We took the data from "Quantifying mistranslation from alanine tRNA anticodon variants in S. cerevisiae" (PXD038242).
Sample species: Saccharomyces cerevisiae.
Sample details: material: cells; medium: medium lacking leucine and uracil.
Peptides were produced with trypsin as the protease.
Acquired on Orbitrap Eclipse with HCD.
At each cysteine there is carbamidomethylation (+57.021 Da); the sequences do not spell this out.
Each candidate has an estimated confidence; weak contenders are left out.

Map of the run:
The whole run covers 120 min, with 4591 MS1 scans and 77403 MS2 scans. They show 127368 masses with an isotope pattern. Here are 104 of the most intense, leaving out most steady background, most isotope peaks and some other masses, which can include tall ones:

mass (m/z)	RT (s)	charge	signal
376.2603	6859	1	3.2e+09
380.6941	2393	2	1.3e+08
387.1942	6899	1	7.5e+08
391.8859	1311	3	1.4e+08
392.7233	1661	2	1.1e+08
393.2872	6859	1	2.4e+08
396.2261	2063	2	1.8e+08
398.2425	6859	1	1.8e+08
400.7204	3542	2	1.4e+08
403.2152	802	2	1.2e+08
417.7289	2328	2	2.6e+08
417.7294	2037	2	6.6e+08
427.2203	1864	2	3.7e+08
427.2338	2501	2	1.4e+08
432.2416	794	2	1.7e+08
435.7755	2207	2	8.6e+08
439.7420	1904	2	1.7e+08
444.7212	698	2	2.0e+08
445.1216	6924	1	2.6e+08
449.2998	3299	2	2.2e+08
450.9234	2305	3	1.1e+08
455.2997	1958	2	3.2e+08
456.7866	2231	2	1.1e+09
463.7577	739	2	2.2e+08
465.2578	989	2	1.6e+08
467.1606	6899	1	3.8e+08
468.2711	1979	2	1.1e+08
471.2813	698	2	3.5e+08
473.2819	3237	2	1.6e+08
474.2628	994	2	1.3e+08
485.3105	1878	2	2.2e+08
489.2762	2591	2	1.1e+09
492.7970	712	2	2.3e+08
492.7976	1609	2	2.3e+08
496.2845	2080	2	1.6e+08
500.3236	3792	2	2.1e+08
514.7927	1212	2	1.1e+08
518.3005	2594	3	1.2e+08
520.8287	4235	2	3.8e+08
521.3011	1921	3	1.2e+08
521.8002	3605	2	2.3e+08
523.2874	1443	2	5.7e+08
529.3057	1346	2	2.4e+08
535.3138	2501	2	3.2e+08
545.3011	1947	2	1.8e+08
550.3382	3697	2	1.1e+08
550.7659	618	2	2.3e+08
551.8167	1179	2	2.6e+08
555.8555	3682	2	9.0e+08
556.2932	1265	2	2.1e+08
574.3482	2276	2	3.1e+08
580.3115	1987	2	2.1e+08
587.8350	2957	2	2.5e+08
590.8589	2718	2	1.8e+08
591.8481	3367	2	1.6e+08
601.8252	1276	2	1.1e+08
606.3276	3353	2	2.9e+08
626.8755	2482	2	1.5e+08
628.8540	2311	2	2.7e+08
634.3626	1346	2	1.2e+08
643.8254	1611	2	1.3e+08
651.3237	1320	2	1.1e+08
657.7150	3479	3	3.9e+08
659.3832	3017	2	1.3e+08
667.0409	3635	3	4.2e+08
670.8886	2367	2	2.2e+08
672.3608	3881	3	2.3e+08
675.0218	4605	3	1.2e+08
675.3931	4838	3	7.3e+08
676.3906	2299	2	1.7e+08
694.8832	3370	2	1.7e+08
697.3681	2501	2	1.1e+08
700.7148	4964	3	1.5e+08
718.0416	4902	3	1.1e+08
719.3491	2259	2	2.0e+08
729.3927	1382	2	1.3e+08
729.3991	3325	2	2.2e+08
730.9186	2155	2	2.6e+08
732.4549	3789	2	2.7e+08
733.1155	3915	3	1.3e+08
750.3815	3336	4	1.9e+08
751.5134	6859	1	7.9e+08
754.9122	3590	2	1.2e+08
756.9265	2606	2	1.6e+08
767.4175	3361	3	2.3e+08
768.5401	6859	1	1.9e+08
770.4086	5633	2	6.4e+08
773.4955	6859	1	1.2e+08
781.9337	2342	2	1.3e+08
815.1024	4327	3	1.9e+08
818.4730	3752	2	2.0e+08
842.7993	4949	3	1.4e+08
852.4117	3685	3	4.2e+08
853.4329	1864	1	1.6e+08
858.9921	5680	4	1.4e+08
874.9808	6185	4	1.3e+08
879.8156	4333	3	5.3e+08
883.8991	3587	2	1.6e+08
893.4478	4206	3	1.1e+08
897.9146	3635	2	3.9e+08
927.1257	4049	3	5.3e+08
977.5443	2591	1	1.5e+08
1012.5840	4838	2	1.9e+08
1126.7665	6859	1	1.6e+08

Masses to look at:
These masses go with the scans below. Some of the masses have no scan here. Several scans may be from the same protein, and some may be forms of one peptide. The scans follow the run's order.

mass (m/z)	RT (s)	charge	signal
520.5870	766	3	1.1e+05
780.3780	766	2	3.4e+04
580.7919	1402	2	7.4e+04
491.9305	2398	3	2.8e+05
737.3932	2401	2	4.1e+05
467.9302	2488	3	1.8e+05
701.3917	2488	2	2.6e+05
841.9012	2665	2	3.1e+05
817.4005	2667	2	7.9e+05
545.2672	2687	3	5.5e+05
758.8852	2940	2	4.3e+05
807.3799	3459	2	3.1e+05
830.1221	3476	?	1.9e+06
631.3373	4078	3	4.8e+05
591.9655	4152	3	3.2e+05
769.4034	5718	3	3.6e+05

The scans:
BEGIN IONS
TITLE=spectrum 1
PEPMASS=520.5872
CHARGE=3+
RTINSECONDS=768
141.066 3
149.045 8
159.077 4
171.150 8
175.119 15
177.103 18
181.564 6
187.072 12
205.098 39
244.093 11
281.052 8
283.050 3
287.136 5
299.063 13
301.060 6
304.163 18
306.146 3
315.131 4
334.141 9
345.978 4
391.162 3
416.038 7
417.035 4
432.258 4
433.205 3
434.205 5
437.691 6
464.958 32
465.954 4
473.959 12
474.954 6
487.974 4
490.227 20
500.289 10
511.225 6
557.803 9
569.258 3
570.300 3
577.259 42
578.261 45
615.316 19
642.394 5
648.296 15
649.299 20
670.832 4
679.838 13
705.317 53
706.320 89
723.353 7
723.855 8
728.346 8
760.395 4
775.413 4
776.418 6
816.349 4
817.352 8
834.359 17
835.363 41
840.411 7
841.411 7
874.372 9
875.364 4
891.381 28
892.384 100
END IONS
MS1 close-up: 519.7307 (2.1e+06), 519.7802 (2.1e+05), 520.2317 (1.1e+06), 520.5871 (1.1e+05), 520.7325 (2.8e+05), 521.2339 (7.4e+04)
Possible peptides:
1. NSEDDSNRPISK(+42.01)R | probable, 90%
Protein: Protein CMS1 (CMS1, Q07897)
Assignments:
ion	m/z
y1	175.119
y3	432.258
y8^2+	500.289
y9^2+	557.803
y10^2+	615.316
y5	642.394
y11-H2O^2+	670.832
y11^2+	679.838
y12^2+	723.353
y12^2+ M+1	723.855
Another precursor seems to contribute: FGEGASGEER [z=2] - b2 205.098, y2 304.163, b3 334.141, b4 391.162, y3 433.205, y4 490.227, y5 577.259, y6 648.296, y7 705.317, y8 834.359, y9 891.381

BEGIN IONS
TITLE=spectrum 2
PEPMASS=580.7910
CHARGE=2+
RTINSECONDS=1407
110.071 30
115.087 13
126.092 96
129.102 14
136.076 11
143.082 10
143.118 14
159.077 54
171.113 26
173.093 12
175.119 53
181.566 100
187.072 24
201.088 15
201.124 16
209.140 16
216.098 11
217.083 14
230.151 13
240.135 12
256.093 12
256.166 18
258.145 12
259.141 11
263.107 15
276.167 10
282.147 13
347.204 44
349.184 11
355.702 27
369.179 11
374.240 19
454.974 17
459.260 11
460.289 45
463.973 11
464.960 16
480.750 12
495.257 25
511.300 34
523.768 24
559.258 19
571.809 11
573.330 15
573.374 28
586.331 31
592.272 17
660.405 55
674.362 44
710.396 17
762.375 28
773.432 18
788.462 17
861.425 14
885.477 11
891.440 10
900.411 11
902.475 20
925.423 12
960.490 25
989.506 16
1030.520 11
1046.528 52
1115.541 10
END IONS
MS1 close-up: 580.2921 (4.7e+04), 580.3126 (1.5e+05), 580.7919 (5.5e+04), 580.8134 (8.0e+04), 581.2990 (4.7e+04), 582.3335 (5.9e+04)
Possible peptides:
1. AESYHDLAVR | probable, 90%
Protein: Putative 6-phosphofructo-2-kinase/fructose-2,6-bisphosphatase YLR345W (YLR345W, Q06137)
Assignments:
ion	m/z
H immonium	110.071
Y immonium	136.076
a2	173.093
y1	175.119
b2	201.088
y6^2+	355.702
y8^2+	480.750
y6	710.396
y8	960.490

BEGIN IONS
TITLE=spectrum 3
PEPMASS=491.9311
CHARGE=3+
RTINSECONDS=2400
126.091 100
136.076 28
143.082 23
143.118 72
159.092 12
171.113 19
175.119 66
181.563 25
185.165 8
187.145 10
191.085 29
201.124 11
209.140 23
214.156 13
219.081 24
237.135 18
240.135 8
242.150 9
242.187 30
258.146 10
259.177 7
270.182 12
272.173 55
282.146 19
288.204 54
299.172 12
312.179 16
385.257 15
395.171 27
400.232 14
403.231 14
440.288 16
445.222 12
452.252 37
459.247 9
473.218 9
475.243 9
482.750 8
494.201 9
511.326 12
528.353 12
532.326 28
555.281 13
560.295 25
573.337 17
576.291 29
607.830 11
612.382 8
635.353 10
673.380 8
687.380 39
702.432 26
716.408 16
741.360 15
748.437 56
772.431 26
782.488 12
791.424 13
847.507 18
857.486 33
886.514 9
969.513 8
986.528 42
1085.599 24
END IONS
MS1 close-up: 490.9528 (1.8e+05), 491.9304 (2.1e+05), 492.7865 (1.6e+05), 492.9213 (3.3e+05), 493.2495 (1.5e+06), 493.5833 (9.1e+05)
Possible peptides:
1. AVSMVEK(+42.01)NK(+42.01)DIR | probable, 90%
Protein: Mitochondrial import inner membrane translocase subunit TIM21 (TIM21, P53220)
Assignments:
ion	m/z
K(ac)-NH3 immonium	126.091
a2	143.118
b2	171.113
y1	175.119
b3-H2O	240.135
b3	258.146
y2	288.204
y3	403.231
y4	573.337
y5	687.380
y6	857.486
y7	986.528
y8	1085.599

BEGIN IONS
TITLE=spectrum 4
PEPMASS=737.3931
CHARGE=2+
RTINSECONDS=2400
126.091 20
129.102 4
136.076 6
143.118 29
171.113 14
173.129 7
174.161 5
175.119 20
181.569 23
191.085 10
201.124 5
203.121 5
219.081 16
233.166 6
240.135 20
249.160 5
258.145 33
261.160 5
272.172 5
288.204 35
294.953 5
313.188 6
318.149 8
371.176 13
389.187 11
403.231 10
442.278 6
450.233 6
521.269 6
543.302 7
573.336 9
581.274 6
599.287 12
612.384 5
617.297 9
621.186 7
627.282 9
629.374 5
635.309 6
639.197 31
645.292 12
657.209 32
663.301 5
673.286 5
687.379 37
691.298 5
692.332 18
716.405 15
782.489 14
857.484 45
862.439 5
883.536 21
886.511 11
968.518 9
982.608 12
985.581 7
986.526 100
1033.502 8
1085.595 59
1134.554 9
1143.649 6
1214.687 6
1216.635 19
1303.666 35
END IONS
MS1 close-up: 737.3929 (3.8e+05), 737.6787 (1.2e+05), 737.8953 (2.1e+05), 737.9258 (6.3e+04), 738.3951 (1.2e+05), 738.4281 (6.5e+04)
The same neutral mass as scan 3, in a different charge state and at about the same time. Shared peaks include scan 3's y1, y2, y3, y4, y5, y6, y7 and y8.
Possible peptides:
1. AVSMVEK(+42.01)NK(+42.01)DIR | probable, 90%
Protein: Mitochondrial import inner membrane translocase subunit TIM21 (TIM21, P53220)
Assignments:
ion	m/z
K(ac)-NH3 immonium	126.091
a2	143.118
b2	171.113
y1	175.119
internal SM-CO	191.085
internal SM	219.081
b3-H2O	240.135
b3	258.145
y2	288.204
internal VSM	318.149
b4-H2O	371.176
b4	389.187
y3	403.231
y8^2+	543.302
y4	573.336
b6-H2O	599.287
b6	617.297
y5	687.379
y6	857.484
y7-H2O	968.518
y7	986.526
y8	1085.595
y9	1216.635
y10	1303.666

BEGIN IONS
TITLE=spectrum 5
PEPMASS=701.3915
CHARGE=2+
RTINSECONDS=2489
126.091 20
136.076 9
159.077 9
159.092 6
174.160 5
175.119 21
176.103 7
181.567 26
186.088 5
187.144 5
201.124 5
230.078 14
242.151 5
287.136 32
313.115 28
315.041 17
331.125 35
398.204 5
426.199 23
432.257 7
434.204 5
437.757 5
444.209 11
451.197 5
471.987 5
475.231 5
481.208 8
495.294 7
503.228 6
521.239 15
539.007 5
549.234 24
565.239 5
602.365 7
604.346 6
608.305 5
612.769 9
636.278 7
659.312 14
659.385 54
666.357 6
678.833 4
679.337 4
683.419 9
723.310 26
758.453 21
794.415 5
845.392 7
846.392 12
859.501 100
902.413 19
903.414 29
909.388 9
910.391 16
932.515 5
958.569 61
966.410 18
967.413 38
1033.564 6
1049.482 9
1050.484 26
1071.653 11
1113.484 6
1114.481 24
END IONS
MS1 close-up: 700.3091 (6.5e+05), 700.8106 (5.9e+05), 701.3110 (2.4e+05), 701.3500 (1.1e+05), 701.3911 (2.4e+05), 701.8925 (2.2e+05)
Possible peptides:
1. DNTLVTVGK(+42.01)SK(+42.01)R | probable, 90%
Protein: PAN2-PAN3 deadenylation complex catalytic subunit PAN2 (PAN2, P53010)
Assignments:
ion	m/z
K(ac)-NH3 immonium	126.091
y1	175.119
internal VT	201.124
b2	230.078
b3-H2O	313.115
b3	331.125
b4-H2O	426.199
y3	432.257
b4	444.209
y4	602.365
y5	659.385
y6	758.453
y7	859.501
y8	958.569
y9	1071.653

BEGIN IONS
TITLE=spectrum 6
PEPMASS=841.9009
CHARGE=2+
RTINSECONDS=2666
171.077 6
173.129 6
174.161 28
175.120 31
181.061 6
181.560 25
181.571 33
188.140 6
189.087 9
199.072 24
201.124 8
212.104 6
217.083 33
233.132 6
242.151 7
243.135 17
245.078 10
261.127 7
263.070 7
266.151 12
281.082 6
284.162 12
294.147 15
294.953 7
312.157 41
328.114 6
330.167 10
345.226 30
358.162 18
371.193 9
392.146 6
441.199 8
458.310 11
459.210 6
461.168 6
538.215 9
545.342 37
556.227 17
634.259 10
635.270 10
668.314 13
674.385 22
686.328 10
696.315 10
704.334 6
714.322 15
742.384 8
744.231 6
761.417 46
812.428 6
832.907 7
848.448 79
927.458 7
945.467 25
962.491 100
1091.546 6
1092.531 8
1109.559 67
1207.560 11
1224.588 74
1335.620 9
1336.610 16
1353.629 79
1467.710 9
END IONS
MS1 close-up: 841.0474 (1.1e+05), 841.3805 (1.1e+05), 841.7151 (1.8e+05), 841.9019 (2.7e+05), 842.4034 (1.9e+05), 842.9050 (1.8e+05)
Possible peptides:
1. ESIEDFNSSESIK(+42.01)R | confident, 99%
Protein: PAN2-PAN3 deadenylation complex catalytic subunit PAN2 (PAN2, P53010)
Assignments:
ion	m/z
internal SI-CO	173.129
y1	175.120
a2	189.087
b2-H2O	199.072
internal SI	201.124
b2	217.083
internal IE	243.135
internal ED	245.078
b3-H2O	312.157
b3	330.167
y2	345.226
internal IED	358.162
internal EDF	392.146
b4-H2O	441.199
y3	458.310
b4	459.210
y4	545.342
b5-H2O	556.227
y11-H2O^2+	668.314
y5	674.385
y6	761.417
y7	848.448
y8-NH3	945.467
y8	962.491
y9-H2O	1091.546
y9-NH3	1092.531
y9	1109.559
y10-NH3	1207.560
y10	1224.588
y11-H2O	1335.620
y11-NH3	1336.610
y11	1353.629

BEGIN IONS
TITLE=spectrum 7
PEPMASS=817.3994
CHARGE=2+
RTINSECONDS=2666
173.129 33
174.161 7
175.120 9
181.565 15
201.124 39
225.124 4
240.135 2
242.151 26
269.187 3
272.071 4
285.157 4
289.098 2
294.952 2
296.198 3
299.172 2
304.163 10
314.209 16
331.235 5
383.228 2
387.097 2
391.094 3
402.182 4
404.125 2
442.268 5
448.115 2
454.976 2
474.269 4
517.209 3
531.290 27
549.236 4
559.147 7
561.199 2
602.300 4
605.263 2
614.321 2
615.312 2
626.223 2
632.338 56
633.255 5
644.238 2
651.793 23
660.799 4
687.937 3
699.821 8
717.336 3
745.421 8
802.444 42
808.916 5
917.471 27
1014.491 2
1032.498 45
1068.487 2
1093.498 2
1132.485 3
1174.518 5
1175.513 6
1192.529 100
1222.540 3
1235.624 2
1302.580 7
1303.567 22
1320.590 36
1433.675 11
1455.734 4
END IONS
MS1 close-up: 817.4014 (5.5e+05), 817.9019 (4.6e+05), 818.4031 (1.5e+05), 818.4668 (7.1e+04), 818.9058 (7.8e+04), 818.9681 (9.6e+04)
Possible peptides:
1. SLLQCDDGITGK(+42.01)ER | confident, 99%
Protein: Mitochondrial import inner membrane translocase subunit TIM21 (TIM21, P53220)
Assignments:
ion	m/z
a2	173.129
y1	175.120
b2	201.124
internal LQ	242.151
internal QC	289.098
b3-H2O	296.198
y2	304.163
b3	314.209
internal CDD	391.094
internal LQC	402.182
internal QCD	404.125
b4	442.268
internal CDDG	448.115
y3	474.269
internal LQCD	517.209
y4	531.290
b5	602.300
y5-NH3	615.312
y5	632.338
y11-H2O^2+	651.793
y11^2+	660.799
y6	745.421
y7	802.444
y8	917.471
y9-H2O	1014.491
y9	1032.498
y10-H2O	1174.518
y10-NH3	1175.513
y10	1192.529
y11-H2O	1302.580
y11-NH3	1303.567
y11	1320.590
y12	1433.675

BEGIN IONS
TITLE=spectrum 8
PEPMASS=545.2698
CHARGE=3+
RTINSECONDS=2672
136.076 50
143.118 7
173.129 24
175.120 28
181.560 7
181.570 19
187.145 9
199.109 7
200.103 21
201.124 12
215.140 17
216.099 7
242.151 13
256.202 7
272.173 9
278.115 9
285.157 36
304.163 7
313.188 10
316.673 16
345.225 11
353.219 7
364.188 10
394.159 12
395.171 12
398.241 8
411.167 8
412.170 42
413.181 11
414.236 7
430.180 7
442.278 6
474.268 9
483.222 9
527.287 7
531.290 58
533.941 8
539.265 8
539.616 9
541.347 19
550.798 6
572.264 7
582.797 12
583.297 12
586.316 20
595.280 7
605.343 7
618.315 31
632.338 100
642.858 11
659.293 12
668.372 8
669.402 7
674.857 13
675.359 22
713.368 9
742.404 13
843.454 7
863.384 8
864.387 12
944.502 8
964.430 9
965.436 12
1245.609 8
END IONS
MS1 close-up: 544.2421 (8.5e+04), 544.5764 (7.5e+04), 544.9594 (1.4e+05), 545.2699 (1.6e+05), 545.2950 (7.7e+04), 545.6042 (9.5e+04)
The same neutral mass as scan 7, at another charge and at about the same time. Shared peaks include scan 7's b2, y1, y2, y3, y4 and y5.
Possible peptides:
1. SLLQCDDGITGK(+42.01)ER | probable, 90%
Protein: Mitochondrial import inner membrane translocase subunit TIM21 (TIM21, P53220)
Assignments:
ion	m/z
K(ac) immonium	143.118
a2	173.129
y1	175.120
b2	201.124
y2	304.163
y5^2+	316.673
y3	474.268
y4	531.290
precursor-H2O^3+	539.265
y5	632.338
Another precursor seems to contribute: GGYM(+15.99)ELTGFSHEMR [z=3] - b3 278.115, y4 572.264, y5 659.293, y7 863.384, y8 964.430

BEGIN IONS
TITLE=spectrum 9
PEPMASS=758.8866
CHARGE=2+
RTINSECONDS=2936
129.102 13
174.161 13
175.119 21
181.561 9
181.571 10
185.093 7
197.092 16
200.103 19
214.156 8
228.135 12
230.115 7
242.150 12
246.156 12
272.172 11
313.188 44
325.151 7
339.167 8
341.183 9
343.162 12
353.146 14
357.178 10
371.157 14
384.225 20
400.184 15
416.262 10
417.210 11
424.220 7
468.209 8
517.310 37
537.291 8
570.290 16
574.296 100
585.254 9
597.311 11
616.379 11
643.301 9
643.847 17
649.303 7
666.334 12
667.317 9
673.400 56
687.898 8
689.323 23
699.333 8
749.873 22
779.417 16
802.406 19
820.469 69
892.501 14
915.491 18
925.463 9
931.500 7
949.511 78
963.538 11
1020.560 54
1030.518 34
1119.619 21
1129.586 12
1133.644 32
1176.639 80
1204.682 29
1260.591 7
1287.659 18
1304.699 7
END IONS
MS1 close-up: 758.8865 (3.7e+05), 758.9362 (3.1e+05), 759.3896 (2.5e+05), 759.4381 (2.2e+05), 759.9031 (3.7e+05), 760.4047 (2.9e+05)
Possible peptides:
1. QTGTVDLLDPTSNR | confident, 99%
Protein: PAN2-PAN3 deadenylation complex catalytic subunit PAN2 (PAN2, P53010)
Assignments:
ion	m/z
y1	175.119
b2	230.115
b4-NH3	371.157
internal PTSN	400.184
y5	574.296
b6-NH3	585.254
y6	689.323
precursor-H2O^2+	749.873
y7	802.406
y8	915.491
b9-H2O	925.463
y9	1030.518
y10	1129.586
y12	1287.659

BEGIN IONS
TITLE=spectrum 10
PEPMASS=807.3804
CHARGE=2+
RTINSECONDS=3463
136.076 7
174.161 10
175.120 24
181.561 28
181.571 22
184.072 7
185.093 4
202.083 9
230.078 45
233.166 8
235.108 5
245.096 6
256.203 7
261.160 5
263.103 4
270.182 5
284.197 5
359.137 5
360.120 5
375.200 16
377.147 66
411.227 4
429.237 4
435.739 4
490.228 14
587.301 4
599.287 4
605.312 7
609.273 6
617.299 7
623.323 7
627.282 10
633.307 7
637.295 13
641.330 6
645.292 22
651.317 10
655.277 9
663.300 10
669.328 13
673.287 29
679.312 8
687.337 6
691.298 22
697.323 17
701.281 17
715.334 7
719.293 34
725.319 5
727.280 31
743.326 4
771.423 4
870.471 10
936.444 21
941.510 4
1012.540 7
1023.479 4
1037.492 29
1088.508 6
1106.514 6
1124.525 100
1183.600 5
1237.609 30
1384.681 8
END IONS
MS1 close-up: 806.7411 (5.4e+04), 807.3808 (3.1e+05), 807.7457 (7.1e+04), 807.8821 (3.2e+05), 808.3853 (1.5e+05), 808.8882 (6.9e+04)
Possible peptides:
1. NDFLSTEK(+42.01)FDAER | confident, 99%
Protein: Protein CMS1 (CMS1, Q07897)
Assignments:
ion	m/z
y1	175.120
a2	202.083
b2	230.078
internal FL-CO	233.166
internal DF-CO	235.108
internal FL	261.160
internal DF	263.103
b3-H2O	359.137
b3-NH3	360.120
y3	375.200
b3	377.147
b4	490.228
y5	637.295
y7	936.444
y8	1037.492
b9-H2O	1106.514
b9	1124.525
y10	1237.609
y11	1384.681

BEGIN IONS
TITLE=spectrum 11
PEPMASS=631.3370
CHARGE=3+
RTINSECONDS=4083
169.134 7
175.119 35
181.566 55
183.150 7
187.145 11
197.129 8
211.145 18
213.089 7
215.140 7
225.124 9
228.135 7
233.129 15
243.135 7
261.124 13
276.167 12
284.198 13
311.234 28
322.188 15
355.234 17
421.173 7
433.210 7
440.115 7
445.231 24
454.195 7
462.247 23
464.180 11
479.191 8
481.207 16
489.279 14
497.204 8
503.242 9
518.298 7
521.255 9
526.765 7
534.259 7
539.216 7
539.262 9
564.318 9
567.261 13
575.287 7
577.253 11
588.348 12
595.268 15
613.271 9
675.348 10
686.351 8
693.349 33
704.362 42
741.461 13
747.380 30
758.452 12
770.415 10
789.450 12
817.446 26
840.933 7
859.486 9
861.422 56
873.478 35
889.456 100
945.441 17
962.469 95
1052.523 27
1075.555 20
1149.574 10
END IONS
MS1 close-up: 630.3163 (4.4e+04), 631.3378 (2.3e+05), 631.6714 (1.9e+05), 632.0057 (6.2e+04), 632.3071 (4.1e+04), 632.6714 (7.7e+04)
Possible peptides:
1. LK(+42.01)AYGELITNDK(+42.01)WTR | probable, 90%
Protein: Mitochondrial import inner membrane translocase subunit TIM21 (TIM21, P53220)
Assignments:
ion	m/z
y1	175.119
y2	276.167
b2	284.198
b3	355.234
internal AYGE	421.173
y3	462.247
b4	518.298
b6-H2O	686.351
b6	704.362
y5	747.380
a7	789.450
b7	817.446
y6	861.422
y7-NH3	945.441
y7	962.469
y8	1075.555

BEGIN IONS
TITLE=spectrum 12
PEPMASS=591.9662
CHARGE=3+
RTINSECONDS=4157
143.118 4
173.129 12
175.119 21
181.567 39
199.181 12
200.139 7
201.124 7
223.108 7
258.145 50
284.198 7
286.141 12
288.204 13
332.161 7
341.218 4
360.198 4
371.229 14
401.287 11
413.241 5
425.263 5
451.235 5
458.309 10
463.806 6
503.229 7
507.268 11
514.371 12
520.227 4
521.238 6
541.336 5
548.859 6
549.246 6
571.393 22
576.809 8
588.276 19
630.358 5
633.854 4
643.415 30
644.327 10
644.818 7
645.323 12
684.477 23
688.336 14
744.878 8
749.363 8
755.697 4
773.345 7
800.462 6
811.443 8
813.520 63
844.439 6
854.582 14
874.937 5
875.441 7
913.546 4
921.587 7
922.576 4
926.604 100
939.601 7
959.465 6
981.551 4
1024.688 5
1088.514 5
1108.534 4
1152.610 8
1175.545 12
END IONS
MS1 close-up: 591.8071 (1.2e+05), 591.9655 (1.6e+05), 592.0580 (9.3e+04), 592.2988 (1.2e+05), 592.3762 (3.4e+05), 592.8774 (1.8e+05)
Possible peptides:
1. DGILSISEDSLHFANR | confident, 99%
Protein: PAN2-PAN3 deadenylation complex catalytic subunit PAN2 (PAN2, P53010)
Assignments:
ion	m/z
y1	175.119
a3	258.145
internal GIL	284.198
b3	286.141
y3	360.198
internal GILS	371.229
y4	507.268
y10^2+	588.276
y5	644.327
y11^2+	644.818
y12^2+	688.336
y13^2+	744.878
y7	844.439
y8	959.465
y9	1088.514
y10	1175.545

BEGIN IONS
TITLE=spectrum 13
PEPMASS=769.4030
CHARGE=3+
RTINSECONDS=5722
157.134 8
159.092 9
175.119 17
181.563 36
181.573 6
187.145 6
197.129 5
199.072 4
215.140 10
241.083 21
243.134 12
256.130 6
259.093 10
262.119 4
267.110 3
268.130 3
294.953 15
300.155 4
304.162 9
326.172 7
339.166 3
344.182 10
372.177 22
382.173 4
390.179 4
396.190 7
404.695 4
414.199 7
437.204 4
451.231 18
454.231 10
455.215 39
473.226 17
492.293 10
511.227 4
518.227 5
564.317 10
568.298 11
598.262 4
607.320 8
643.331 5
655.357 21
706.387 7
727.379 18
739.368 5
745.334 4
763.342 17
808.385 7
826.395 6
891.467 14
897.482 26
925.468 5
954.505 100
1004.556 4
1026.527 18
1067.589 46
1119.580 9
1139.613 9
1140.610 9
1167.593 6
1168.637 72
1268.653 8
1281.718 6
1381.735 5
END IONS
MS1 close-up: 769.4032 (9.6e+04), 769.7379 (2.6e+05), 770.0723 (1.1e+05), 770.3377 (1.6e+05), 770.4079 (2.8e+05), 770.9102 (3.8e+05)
Possible peptides:
1. EK(+42.01)NPDLSVLELEELYFK(+42.01)R | probable, 85%
Protein: Protein CMS1 (CMS1, Q07897)
Assignments:
ion	m/z
y1	175.119
b4^2+	256.130
b2	300.155
internal PDL	326.172
internal ELE	372.177
b3-H2O	396.190
b7-H2O^2+	404.695
b3	414.199
b8-H2O^2+	454.231
y3	492.293
y4	655.357
b6	739.368
b7-H2O	808.385
b7	826.395
y6	897.482
b8	925.468
y7	1026.527
y8	1139.613
y8 M+1	1140.610
b10	1167.593
y9	1268.653
y10	1381.735

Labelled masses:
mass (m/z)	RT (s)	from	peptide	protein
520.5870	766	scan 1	NSEDDSNRPISK(+42.01)R	CMS1
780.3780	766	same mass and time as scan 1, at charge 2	NSEDDSNRPISK(+42.01)R	CMS1
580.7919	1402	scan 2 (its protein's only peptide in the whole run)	AESYHDLAVR	YLR345W (rests on one peptide)
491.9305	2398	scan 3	AVSMVEK(+42.01)NK(+42.01)DIR	TIM21
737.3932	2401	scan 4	AVSMVEK(+42.01)NK(+42.01)DIR	TIM21
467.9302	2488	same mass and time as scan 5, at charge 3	DNTLVTVGK(+42.01)SK(+42.01)R	PAN2
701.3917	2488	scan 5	DNTLVTVGK(+42.01)SK(+42.01)R	PAN2
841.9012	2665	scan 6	ESIEDFNSSESIK(+42.01)R	PAN2
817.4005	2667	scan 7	SLLQCDDGITGK(+42.01)ER	TIM21
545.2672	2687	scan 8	SLLQCDDGITGK(+42.01)ER	TIM21
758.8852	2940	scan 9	QTGTVDLLDPTSNR	PAN2
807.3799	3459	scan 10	NDFLSTEK(+42.01)FDAER	CMS1
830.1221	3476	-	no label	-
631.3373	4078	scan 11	LK(+42.01)AYGELITNDK(+42.01)WTR	TIM21
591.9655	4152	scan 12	DGILSISEDSLHFANR	PAN2
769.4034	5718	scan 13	EK(+42.01)NPDLSVLELEELYFK(+42.01)R	CMS1

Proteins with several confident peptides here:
- Scans 1, 10 and 13: 3 peptides of Protein CMS1 (CMS1, Q07897). These scans cover residues 58-70 and 116-146 of its 291 residues.
- Scans 3, 4, 7, 8 and 11: 3 peptides of Mitochondrial import inner membrane translocase subunit TIM21 (TIM21, P53220). These scans cover residues 112-152 of its 239 residues.
- Scans 5, 6, 9 and 12: 4 peptides of PAN2-PAN3 deadenylation complex catalytic subunit PAN2 (PAN2, P53010). These scans cover residues 83-98, 177-190, 209-220 and 603-616 of its 1115 residues.